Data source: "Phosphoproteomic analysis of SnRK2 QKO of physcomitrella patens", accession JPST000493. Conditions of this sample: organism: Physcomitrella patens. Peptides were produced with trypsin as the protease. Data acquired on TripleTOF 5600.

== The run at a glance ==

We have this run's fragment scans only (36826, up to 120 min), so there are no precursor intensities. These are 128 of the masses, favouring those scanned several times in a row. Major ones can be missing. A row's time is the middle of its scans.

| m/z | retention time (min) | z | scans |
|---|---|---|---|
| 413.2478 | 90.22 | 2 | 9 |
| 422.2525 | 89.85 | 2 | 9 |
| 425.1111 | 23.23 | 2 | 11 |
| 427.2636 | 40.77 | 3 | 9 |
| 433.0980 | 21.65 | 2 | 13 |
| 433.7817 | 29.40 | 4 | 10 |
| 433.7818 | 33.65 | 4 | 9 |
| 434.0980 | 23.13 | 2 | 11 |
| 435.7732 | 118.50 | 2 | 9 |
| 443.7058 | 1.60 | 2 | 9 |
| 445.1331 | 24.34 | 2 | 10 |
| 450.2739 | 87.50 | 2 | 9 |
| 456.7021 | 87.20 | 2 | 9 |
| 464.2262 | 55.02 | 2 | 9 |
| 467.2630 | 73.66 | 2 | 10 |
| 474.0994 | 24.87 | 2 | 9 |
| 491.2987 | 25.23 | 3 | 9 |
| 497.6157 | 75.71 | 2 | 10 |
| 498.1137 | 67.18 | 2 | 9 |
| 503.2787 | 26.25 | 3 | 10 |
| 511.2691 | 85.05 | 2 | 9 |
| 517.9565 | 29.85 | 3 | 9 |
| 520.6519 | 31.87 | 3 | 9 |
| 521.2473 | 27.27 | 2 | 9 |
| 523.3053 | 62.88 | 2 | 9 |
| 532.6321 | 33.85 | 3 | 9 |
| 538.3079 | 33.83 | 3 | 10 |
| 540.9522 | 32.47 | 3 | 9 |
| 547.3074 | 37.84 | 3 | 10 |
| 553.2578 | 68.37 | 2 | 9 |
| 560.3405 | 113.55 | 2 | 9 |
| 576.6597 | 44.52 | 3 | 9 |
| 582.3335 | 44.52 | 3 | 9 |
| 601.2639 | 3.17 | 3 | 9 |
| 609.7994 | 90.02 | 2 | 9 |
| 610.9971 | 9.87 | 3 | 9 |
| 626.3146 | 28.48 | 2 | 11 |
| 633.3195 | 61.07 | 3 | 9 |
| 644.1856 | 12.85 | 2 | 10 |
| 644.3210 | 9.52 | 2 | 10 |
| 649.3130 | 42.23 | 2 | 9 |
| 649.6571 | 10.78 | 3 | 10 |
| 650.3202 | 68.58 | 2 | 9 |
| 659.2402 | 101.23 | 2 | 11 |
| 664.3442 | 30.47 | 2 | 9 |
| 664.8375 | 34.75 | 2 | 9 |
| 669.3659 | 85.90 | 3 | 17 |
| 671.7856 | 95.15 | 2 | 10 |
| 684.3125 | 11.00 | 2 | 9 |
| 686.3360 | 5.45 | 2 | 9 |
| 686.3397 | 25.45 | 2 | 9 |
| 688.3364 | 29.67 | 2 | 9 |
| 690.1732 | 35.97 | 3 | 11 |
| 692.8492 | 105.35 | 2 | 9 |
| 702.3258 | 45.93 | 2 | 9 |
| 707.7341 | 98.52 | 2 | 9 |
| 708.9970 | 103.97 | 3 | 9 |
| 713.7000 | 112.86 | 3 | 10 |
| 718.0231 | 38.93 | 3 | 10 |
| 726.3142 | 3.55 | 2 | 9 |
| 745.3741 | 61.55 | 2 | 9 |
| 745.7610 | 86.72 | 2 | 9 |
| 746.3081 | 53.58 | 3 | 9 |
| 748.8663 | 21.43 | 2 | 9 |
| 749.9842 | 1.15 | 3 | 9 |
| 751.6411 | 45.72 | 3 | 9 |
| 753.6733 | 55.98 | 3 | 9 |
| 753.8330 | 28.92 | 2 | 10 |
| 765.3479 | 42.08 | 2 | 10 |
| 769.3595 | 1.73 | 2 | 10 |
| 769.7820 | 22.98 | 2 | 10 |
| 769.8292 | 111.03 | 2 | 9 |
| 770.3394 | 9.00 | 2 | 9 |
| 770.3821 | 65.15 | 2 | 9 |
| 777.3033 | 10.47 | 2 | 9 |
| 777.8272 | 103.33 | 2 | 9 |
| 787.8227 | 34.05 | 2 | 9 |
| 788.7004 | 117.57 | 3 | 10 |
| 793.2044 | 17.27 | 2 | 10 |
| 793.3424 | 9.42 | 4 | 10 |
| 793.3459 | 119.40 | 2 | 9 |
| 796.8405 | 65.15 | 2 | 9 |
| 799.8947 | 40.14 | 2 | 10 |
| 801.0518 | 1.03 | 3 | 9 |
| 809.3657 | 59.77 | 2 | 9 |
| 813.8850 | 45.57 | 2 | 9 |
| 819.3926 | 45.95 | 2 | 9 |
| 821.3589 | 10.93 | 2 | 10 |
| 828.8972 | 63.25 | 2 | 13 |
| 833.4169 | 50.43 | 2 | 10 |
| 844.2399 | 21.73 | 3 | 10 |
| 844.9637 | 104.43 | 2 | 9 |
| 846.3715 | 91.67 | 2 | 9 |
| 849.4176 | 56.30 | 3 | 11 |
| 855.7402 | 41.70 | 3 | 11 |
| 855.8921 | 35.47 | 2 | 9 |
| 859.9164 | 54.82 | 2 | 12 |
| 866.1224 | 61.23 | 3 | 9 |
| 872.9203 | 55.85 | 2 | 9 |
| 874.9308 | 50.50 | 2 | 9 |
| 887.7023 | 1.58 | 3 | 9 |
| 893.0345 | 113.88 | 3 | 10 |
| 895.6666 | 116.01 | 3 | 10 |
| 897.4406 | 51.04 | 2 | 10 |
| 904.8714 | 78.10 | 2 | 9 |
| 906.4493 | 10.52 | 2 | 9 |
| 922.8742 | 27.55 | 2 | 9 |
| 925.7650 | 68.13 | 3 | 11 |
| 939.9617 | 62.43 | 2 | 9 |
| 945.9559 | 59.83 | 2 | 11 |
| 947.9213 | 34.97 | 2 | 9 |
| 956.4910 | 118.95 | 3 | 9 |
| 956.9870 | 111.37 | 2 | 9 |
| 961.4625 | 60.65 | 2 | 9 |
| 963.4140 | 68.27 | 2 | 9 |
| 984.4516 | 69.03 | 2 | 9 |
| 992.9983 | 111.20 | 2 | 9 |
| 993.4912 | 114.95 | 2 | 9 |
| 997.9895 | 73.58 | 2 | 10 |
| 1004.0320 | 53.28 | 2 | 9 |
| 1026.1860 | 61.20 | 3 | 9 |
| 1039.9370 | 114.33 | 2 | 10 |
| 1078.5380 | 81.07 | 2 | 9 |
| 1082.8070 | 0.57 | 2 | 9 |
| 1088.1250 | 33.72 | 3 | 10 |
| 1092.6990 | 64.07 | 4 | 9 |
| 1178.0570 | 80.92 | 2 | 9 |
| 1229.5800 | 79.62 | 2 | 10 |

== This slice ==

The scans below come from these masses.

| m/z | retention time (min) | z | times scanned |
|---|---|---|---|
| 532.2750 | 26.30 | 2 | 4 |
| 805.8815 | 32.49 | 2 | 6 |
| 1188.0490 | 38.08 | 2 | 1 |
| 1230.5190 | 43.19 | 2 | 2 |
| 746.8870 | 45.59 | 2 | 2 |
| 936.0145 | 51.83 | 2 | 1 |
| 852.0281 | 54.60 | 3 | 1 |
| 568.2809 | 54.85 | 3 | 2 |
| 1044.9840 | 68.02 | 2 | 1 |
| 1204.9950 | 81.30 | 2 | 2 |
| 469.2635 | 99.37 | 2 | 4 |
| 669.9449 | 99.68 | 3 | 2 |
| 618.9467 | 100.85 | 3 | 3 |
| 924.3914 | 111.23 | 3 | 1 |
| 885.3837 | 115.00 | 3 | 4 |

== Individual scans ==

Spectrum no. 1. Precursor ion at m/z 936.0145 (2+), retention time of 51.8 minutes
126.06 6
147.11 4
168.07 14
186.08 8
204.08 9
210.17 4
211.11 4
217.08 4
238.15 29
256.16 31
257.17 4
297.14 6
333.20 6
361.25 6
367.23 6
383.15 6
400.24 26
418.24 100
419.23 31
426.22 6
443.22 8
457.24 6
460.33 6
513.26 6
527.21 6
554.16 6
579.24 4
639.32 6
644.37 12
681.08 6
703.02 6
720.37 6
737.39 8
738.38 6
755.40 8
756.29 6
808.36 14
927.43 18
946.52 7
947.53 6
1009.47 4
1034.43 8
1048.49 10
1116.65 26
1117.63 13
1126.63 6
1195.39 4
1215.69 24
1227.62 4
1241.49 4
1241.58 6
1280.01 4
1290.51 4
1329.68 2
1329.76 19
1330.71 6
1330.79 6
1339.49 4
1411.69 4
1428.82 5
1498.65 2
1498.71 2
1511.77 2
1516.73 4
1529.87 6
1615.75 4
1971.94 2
Peptide call: VNGATVNVGIDASNVVITK
Probability: 0.90
Fragment assignments: 1116.65 [y11]; 1215.69 [y12]; 1329.76 [y13]; 755.40 [b8]; 737.39 [b8-H2O]; 443.22 [b5]; 946.52 [y9]; 639.32 [b7-NH3]; 738.38 [b8-NH3]; 1529.87 [y15]; 1428.82 [y14]; 147.11 [y1]

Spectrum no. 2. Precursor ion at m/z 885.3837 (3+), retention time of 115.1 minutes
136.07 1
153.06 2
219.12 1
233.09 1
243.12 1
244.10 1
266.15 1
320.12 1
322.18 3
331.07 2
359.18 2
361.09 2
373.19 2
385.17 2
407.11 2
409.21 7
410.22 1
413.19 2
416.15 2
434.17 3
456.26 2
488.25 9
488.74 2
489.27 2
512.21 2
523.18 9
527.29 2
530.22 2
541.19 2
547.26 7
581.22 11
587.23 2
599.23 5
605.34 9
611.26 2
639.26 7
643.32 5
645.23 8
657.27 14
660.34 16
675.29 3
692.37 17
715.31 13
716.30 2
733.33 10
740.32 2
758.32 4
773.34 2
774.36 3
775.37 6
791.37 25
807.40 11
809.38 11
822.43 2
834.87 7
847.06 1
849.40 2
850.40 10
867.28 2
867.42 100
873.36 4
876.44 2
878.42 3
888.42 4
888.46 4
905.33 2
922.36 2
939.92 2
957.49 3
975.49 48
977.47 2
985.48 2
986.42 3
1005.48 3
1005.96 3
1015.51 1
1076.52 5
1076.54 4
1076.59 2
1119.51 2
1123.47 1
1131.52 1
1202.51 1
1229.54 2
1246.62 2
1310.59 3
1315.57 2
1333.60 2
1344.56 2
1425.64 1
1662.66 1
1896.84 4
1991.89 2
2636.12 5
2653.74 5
Peptide call: S(+79.97)YSNLLDLNEDSM(+15.99)TPADSPVSFR
Probability: 0.90
Other possibilities: SYS(+79.97)NLLDLNEDSM(+15.99)TPADSPVSFR, 0.10
Same sequence; the site is what is uncertain.
Fragment assignments (top candidate): 975.49 [y9]; 692.37 [y6]; 660.34 [b6-H3PO4]; 807.40 [y7]; 605.34 [y5]; 488.25 [y9++]; 645.23 [b5]; 409.21 [y3]; 834.87 [y15++]; 547.26 [b5-H3PO4]; 775.37 [b7-H3PO4]; 758.32 [b6]; 888.46 [b8-H3PO4]; 1896.84 [y17]; 1076.54 [y10]; 434.17 [b4-H3PO4]; 957.49 [y9-H2O]; 878.42 [y8]; 1310.59 [y12]; 322.18 [y2]; 986.42 [b8]; 939.92 [y17-H2O++]; 1991.89 [y18-H2O]; 1333.60 [b12-H3PO4]; 331.07 [b2]; 1344.56 [b11]; 1131.52 [b10-H3PO4]; 233.09 [b2-H3PO4]; 320.12 [b3-H3PO4]; 1425.64 [y13]

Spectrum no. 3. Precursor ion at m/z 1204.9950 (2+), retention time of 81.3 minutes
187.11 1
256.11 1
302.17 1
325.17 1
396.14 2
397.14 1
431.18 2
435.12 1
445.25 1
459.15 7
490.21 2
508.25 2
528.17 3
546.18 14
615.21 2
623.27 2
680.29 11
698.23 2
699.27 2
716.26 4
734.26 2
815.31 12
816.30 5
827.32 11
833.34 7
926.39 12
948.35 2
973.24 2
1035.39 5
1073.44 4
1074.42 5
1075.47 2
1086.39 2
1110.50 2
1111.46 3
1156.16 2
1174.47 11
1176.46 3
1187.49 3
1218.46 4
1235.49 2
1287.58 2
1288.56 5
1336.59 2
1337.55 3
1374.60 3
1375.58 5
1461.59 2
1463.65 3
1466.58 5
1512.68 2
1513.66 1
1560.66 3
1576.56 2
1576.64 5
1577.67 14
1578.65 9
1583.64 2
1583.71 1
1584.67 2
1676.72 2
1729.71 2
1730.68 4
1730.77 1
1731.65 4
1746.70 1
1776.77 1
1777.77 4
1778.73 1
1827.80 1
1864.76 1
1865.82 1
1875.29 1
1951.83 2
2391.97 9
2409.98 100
Peptide call: (+42.01)-MAFC(+57.02)SSLSFTSISS(+79.97)KS(+79.97)NPQK
Probability: 0.80
Other possibilities: (+42.01)-MAFC(+57.02)SSLSFTSIS(+79.97)SKS(+79.97)NPQK, 0.05
Same sequence; the site is what is uncertain.
Fragment assignments (top candidate): 926.39 [b8]; 1174.47 [b10]; 1074.42 [y18-NH3++]; 1466.58 [y12-NH3]; 1035.39 [y8]; 1218.46 [y10-NH3]; 1073.44 [b9]; 1374.60 [b12]; 1235.49 [y10]; 948.35 [y7]

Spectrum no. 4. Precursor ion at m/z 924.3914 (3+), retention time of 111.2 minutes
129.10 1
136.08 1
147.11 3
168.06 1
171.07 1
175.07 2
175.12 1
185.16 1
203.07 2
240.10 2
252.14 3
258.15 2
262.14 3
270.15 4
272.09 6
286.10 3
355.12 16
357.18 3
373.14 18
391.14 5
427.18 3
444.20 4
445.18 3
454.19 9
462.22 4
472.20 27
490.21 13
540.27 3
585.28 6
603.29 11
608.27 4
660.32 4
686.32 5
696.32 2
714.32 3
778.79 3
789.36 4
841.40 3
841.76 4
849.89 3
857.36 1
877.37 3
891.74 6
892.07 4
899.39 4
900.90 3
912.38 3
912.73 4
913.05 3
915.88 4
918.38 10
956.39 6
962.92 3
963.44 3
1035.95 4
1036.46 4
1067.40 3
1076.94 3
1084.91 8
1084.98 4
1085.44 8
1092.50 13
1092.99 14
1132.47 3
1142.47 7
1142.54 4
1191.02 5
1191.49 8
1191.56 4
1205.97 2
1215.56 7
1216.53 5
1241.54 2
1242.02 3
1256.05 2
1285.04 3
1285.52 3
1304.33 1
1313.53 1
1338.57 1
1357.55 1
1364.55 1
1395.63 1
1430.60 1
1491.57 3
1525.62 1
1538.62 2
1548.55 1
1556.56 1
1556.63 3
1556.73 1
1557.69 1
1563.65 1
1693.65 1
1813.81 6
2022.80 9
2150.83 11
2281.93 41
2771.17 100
Peptide call: DSSTVIEQDS(+79.97)EERPAEEEGNQVDK
Probability: 0.99
Fragment assignments: 2281.93 [y19]; 472.20 [b5-H2O]; 373.14 [b4-H2O]; 1092.50 [y19-H3PO4++]; 490.21 [b5]; 603.29 [b6]; 2150.83 [b19-H2O]; 918.38 [p-H2O+++]; 2022.80 [y17-NH3]; 1084.91 [b19++]; 1215.56 [y11]; 1813.81 [y16-H3PO4]; 272.09 [b3-H2O]; 585.28 [b6-H2O]; 891.74 [p-H3PO4+++]; 956.39 [y16++]; 391.14 [b4]; 1191.02 [y20++]; 686.32 [y12++]; 660.32 [y6]; 789.36 [y7]; 608.27 [y11++]; 1035.95 [b19-H3PO4++]; 262.14 [y2]; 714.32 [b7-H2O]; 778.79 [b13++]; 1132.47 [y19-H2O++]; 1285.04 [y22++]; 1556.63 [b13]; 147.11 [y1]; 427.18 [int(PAEE)]; 849.89 [y15-H3PO4++]; 175.07 [a2]; 1205.97 [b21++]; 1241.54 [y21++]; 1538.62 [b13-H2O]; 129.10 [y1-H2O]

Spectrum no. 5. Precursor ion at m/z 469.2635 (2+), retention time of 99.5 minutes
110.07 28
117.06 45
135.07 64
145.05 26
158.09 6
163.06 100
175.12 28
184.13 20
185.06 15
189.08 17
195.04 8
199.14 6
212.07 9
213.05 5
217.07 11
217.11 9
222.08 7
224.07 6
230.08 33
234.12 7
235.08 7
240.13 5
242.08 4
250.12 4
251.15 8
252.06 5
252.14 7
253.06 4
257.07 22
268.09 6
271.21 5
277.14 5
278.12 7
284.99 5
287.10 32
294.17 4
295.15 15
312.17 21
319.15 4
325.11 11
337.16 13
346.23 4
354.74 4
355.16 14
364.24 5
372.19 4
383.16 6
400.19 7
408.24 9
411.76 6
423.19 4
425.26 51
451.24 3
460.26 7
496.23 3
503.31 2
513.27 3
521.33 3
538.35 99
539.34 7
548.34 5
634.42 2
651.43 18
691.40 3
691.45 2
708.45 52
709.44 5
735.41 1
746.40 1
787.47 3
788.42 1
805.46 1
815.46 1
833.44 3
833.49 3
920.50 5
Peptide call: no reliable match

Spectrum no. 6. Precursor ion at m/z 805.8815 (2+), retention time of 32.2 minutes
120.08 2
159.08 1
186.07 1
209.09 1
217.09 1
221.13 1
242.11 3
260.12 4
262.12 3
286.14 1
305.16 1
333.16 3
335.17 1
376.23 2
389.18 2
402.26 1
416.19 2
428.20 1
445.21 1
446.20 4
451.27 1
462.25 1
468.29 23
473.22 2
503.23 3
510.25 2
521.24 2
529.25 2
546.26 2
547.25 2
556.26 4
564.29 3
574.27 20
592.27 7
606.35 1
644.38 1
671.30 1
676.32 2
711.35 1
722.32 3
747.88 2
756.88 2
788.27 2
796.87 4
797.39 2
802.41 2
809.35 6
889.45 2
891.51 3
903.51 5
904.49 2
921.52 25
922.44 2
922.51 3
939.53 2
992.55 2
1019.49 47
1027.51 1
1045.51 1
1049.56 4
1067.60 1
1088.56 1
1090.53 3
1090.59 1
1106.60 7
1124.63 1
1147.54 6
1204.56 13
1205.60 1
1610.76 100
Peptide call: TGTFGGAPLSSS(+79.97)PPVR
Probability: 0.85
Other possibilities: TGTFGGAPLSS(+79.97)SPPVR, 0.15
Same sequence; the site is what is uncertain.
Fragment assignments (top candidate): 1610.76 [p]; 1019.49 [y9]; 921.52 [y9-H3PO4]; 468.29 [y4]; 574.27 [b7-H2O]; 1204.56 [y12]; 1106.60 [y12-H3PO4]; 592.27 [b7]; 809.35 [y7]; 1147.54 [y11]; 1049.56 [y11-H3PO4]; 446.20 [b5-H2O]; 796.87 [p-H2O++]; 260.12 [b3]; 1090.53 [y10]; 503.23 [b6-H2O]; 722.32 [y6]; 242.11 [b3-H2O]; 333.16 [int(FGGA)]; 262.12 [int(FGG)]; 802.41 [b9]; 992.55 [y10-H3PO4]; 889.45 [b10]; 756.88 [p-H3PO4++]; 922.44 [y8]; 676.32 [y13++]; 389.18 [b4-H2O]; 510.25 [y9++]; 521.24 [b6]; 120.08 [Imm-F]; 1045.51 [b12-H3PO4]; 451.27 [y4-NH3]; 159.08 [b2]

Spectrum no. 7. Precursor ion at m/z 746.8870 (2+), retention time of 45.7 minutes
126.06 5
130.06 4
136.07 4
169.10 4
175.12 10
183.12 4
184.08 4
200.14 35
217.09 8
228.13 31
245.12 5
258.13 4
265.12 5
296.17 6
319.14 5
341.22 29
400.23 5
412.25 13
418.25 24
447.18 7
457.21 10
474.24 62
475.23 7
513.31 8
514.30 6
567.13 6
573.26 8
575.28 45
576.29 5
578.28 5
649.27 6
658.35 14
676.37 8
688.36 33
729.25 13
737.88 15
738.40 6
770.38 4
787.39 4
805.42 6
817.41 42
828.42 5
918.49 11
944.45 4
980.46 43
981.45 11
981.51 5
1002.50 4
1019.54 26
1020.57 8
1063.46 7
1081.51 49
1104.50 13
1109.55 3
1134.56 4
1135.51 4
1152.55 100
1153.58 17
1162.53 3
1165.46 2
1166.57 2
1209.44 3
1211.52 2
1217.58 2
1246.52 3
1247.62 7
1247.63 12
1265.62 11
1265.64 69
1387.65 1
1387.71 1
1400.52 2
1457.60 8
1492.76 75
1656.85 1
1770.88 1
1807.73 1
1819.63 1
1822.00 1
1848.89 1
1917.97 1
Peptide call: NIIATYELTPSDR
Probability: 0.99
Fragment assignments: 1152.55 [y10]; 1492.76 [p]; 1265.64 [y11]; 474.24 [y4]; 1081.51 [y9]; 575.28 [y5]; 980.46 [y8]; 817.41 [y7]; 200.14 [a2]; 688.36 [y6]; 228.13 [b2]; 341.22 [b3]; 1019.54 [b9]; 737.88 [p-H2O++]; 658.35 [b6-H2O]; 412.25 [b4]; 1247.63 [y11-H2O]; 918.49 [b8]; 457.21 [y4-NH3]; 513.31 [b5]; 676.37 [b6]; 805.42 [b7]; 787.39 [b7-H2O]; 1002.50 [b9-NH3]; 1135.51 [y10-NH3]; 1134.56 [y10-H2O]

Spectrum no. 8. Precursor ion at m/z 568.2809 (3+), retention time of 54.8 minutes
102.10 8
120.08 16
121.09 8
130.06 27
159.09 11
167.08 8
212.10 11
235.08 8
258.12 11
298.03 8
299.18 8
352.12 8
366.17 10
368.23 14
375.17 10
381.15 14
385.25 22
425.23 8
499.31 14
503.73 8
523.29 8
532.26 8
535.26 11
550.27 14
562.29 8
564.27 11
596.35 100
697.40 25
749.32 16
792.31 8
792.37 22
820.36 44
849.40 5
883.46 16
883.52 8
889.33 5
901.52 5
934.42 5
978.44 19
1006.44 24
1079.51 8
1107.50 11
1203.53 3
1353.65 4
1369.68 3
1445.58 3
Peptide call: DRSGFEGAWTPNPLR
Probability: 0.90
Fragment assignments: 596.35 [y5]; 820.36 [b8]; 697.40 [y6]; 1006.44 [b9]; 978.44 [a9]; 120.08 [Imm-F]; 749.32 [b7]; 883.46 [y7]; 368.23 [y3-NH3]; 499.31 [y4]; 159.09 [Imm-W]; 1107.50 [b10]; 212.10 [int(PN)]; 375.17 [b7++]; 503.73 [b9++]; 562.29 [p-H2O+++]

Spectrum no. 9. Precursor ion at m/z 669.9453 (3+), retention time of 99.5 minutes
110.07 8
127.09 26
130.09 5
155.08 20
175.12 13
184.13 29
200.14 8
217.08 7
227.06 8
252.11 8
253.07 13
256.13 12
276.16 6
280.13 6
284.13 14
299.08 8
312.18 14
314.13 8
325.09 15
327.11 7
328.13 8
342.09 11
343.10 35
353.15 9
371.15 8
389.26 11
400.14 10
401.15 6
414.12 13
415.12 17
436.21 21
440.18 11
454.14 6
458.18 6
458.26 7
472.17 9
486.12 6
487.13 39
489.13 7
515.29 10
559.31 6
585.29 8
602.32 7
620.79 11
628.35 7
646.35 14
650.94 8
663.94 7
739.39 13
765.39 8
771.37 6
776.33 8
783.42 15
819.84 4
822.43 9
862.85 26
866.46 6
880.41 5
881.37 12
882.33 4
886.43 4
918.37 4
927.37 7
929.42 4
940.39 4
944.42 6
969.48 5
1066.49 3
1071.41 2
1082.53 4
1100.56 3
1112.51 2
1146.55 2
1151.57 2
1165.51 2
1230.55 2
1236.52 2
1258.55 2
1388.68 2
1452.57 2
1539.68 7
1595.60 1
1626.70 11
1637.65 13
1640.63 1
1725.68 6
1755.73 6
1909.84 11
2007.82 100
Peptide call: GPESSNSSSFM(+15.99)HSTS(+79.97)LTR
Probability: 0.85
Other possibilities: GPESSNSSSFM(+15.99)HST(+79.97)SLTR, 0.10
Same sequence; the site is what is uncertain.
Fragment assignments (top candidate): 127.09 [a2]; 862.85 [y15++]; 155.08 [b2]; 783.42 [y7-H3PO4]; 646.35 [y6-H3PO4]; 284.13 [b3]; 1637.65 [y14]; 175.12 [y1]; 256.13 [a3]; 881.37 [y7]; 440.18 [b5-H2O]; 1626.70 [y15-H3PO4]; 353.15 [b4-H2O]; 110.07 [Imm-H]; 371.15 [b4]; 663.94 [p-H2O+++]; 927.37 [y16++]; 458.26 [y4-H3PO4]; 1539.68 [y14-H3PO4]; 1755.73 [y16-H3PO4]; 276.16 [y2]; 458.18 [b5]; 559.31 [y5-H3PO4]; 918.37 [y16-H2O++]; 1452.57 [b14]

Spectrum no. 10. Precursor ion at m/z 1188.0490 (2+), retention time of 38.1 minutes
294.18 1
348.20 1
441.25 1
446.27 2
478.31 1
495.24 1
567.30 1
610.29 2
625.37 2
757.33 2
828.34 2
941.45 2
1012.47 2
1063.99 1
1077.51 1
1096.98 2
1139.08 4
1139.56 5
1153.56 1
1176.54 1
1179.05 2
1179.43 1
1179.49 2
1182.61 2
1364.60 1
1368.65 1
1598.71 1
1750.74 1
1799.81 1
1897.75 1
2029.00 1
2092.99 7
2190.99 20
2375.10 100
Peptide call: LAPPVFGS(+79.97)SANLEALAM(+15.99)DFNSK
Probability: 0.45
Other possibilities: LAPPVFGSS(+79.97)ANLEALAM(+15.99)DFNSK, 0.40
Same sequence; the site is what is uncertain.
Fragment assignments (top candidate): 2375.10 [p]; 2190.99 [y20]; 2092.99 [y20-H3PO4]; 1139.08 [p-H3PO4++]; 1012.47 [y9]; 757.33 [y6]; 941.45 [y8]; 1179.05 [p-H2O++]; 625.37 [b6]; 828.34 [y7]; 610.29 [y5]; 1368.65 [y12]; 1750.74 [y16]; 478.31 [b5]; 1799.81 [y17-H3PO4]

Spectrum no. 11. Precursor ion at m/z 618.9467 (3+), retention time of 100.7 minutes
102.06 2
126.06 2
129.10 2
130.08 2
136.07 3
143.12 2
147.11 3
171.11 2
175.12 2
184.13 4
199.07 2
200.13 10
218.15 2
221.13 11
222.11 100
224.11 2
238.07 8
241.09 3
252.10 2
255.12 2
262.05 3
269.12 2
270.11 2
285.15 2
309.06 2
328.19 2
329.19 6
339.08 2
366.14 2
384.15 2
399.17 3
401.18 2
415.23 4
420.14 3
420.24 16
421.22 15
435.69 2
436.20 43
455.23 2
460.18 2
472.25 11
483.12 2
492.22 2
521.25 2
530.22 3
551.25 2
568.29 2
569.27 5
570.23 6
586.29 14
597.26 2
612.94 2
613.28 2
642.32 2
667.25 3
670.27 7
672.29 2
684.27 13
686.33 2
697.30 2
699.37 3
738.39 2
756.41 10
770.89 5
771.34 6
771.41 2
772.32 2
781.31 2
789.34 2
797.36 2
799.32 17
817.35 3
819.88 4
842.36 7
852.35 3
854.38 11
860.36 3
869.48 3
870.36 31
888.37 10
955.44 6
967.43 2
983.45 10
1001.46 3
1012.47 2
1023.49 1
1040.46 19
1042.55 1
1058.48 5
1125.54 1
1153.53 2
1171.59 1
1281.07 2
Peptide call: ESAEDREALGLNGS(+79.97)QAK
Probability: 0.99
Fragment assignments: 870.36 [b8-H2O]; 1040.46 [b10-H2O]; 799.32 [b7-H2O]; 586.29 [b11++]; 684.27 [y6]; 472.25 [y5-H3PO4]; 854.38 [y8]; 888.37 [b8]; 756.41 [y8-H3PO4]; 983.45 [b9-H2O]; 670.27 [b6-H2O]; 570.23 [y5]; 329.19 [y3-NH3]; 770.89 [y15-H3PO4++]; 1058.48 [b10]; 415.23 [y4-H3PO4]; 819.88 [y15++]; 667.25 [y6-NH3]; 147.11 [y1]; 1001.46 [b9]; 530.22 [int(EDRE)]; 869.48 [y9-H3PO4]; 699.37 [y7-H3PO4]; 817.35 [b7]; 797.36 [y7]; 401.18 [int(EDR)]; 435.69 [b8-H2O++]; 613.28 [p-NH3+++]; 789.34 [a7]; 492.22 [b9-H2O++]; 612.94 [p-H2O+++]; 199.07 [b2-H2O]; 270.11 [b3-H2O]; 129.10 [y1-H2O]; 218.15 [y2]

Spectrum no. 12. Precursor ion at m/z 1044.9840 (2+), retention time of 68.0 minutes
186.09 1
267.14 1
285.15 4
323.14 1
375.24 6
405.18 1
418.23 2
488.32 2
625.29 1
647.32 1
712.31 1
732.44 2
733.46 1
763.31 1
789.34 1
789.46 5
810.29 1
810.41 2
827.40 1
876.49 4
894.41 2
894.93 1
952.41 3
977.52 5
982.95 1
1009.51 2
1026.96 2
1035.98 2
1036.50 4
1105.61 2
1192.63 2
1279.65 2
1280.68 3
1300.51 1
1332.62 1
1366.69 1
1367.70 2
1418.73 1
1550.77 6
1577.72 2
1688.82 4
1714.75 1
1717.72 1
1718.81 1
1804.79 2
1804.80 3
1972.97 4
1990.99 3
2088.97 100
Peptide call: NAVSS(+79.97)PSSSSQTSGPFLSLR
Probability: 0.90
Other possibilities: NAVS(+79.97)SPSSSSQTSGPFLSLR, 0.10
Same sequence; the site is what is uncertain.
Fragment assignments (top candidate): 1550.77 [y15]; 375.24 [y3]; 789.46 [y7]; 876.49 [y8]; 285.15 [b3]; 1804.80 [y17]; 1192.63 [y11]; 1035.98 [p-H2O++]; 810.41 [y16-H3PO4++]; 894.41 [y17-NH3++]; 732.44 [y6]; 1105.61 [y10]; 1279.65 [y12]; 488.32 [y4]; 267.14 [b3-H2O]; 810.29 [b8]; 1714.75 [b17]; 625.29 [b7-H3PO4]; 1300.51 [b13]; 1366.69 [y13]

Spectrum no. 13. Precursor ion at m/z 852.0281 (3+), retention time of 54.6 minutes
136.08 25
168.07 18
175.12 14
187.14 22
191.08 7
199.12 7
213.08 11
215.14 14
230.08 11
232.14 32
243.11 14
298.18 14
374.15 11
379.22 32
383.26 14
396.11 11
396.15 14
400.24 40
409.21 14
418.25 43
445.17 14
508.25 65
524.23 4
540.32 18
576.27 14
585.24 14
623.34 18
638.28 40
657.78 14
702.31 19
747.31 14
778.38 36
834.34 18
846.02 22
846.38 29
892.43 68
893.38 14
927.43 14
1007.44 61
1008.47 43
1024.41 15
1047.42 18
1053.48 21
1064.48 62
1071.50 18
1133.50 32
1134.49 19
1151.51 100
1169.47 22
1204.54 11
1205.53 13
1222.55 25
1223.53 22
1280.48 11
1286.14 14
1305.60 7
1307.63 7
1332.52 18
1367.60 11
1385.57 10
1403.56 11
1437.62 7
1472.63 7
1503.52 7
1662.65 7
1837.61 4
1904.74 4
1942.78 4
Peptide call: TLT(+79.97)LETNNDSYASGDNGNVEFGR
Probability: 0.90
Fragment assignments: 1151.51 [y11]; 892.43 [y8]; 508.25 [y4]; 1064.48 [y10]; 1007.44 [y9]; 638.28 [b5]; 778.38 [y7]; 232.14 [y2]; 1133.50 [y11-H2O]; 1222.55 [y12]; 136.08 [Imm-Y]; 1169.47 [b10]; 187.14 [a2]; 846.02 [p-H2O+++]; 1134.49 [y11-NH3]; 1071.50 [b10-H3PO4]; 1332.52 [b11]; 445.17 [int(TNND)]; 175.12 [y1]; 215.14 [b2]; 298.18 [b3-H3PO4]; 396.15 [b3]; 1205.53 [y12-NH3]; 230.08 [int(ND)]; 1403.56 [b12]; 1204.54 [y12-H2O]; 1367.60 [y13-H2O]; 1385.57 [b12-H2O]; 1305.60 [b12-H3PO4]; 1472.63 [y14]; 1662.65 [b15]; 524.23 [y10-NH3++]

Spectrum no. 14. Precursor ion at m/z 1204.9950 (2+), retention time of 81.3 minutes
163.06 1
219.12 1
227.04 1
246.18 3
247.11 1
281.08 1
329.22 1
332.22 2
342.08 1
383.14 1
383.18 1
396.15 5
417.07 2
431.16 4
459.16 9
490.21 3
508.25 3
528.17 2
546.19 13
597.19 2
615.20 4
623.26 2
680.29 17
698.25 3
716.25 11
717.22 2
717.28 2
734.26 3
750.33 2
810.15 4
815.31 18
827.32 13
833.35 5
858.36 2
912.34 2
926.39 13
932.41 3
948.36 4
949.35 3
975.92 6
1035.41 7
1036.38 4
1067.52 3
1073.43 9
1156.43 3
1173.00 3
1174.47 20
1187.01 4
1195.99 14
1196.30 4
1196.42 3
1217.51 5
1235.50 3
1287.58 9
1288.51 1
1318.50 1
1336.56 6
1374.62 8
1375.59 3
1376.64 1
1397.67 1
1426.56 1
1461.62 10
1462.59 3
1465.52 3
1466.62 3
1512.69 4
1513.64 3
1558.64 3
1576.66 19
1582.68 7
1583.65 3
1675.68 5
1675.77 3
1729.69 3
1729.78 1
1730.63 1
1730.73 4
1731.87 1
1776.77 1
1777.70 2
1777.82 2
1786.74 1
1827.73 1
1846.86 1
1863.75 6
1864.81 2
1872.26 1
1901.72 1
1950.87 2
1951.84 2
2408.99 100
Peptide call: (+42.01)-MAFC(+57.02)SSLSFTSISS(+79.97)KS(+79.97)NPQK
Probability: 0.50
Fragment assignments: 2408.99 [p]; 1174.47 [b10]; 1195.99 [p-H2O++]; 1461.62 [b13]; 1073.43 [b9]; 1374.62 [b12]; 1035.41 [y8]; 1336.56 [y11]; 1217.51 [y10-H2O]; 833.35 [y14-H2O++]; 948.36 [y7]; 1466.62 [y12-NH3]; 1235.50 [y10]

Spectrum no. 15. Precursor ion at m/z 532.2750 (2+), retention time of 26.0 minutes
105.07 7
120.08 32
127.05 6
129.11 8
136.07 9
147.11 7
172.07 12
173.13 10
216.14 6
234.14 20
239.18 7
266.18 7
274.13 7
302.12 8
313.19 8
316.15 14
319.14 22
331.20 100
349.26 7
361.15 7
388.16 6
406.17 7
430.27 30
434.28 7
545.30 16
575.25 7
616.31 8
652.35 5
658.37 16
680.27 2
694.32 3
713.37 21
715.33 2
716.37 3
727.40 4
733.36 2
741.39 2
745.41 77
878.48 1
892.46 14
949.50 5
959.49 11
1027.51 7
Peptide call: ANYVADVPSK
Probability: 0.99
Fragment assignments: 331.20 [y3]; 430.27 [y4]; 234.14 [y2]; 545.30 [y5]; 313.19 [y3-H2O]; 147.11 [y1]; 715.33 [b7-H2O]; 733.36 [b7]; 878.48 [y8]

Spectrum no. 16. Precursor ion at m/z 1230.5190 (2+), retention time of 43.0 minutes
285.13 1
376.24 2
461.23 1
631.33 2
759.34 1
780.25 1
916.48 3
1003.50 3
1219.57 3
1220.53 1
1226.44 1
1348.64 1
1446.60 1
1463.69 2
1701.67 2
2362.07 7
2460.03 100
Peptide call: GSGEDSLLS(+79.97)ADESESPTSGLNAEK
Probability: 0.85
Fragment assignments: 916.48 [y9]; 1003.50 [y10]; 1219.57 [y12]; 1701.67 [y16]; 631.33 [y6]; 1348.64 [y13]; 461.23 [y4]; 759.34 [b8]; 1446.60 [b15-H3PO4]

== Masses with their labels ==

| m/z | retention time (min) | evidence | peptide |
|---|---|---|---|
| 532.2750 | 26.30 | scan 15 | ANYVADVPSK |
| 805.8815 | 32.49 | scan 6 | TGTFGGAPLSSS(+79.97)PPVR (site uncertain) |
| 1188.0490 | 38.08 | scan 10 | LAPPVFGS(+79.97)SANLEALAM(+15.99)DFNSK (site uncertain) |
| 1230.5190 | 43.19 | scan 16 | GSGEDSLLS(+79.97)ADESESPTSGLNAEK |
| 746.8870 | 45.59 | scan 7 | NIIATYELTPSDR |
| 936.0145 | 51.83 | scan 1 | VNGATVNVGIDASNVVITK |
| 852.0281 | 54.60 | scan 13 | TLT(+79.97)LETNNDSYASGDNGNVEFGR |
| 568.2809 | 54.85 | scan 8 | DRSGFEGAWTPNPLR |
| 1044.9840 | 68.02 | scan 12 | NAVSS(+79.97)PSSSSQTSGPFLSLR (site uncertain) |
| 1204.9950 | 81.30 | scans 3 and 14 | (+42.01)-MAFC(+57.02)SSLSFTSISS(+79.97)KS(+79.97)NPQK (site uncertain) |
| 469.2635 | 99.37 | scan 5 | unknown |
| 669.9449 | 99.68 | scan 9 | GPESSNSSSFM(+15.99)HSTS(+79.97)LTR (site uncertain) |
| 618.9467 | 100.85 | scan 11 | ESAEDREALGLNGS(+79.97)QAK |
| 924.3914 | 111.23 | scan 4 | DSSTVIEQDS(+79.97)EERPAEEEGNQVDK |
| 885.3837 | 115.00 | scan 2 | S(+79.97)YSNLLDLNEDSM(+15.99)TPADSPVSFR (site uncertain) |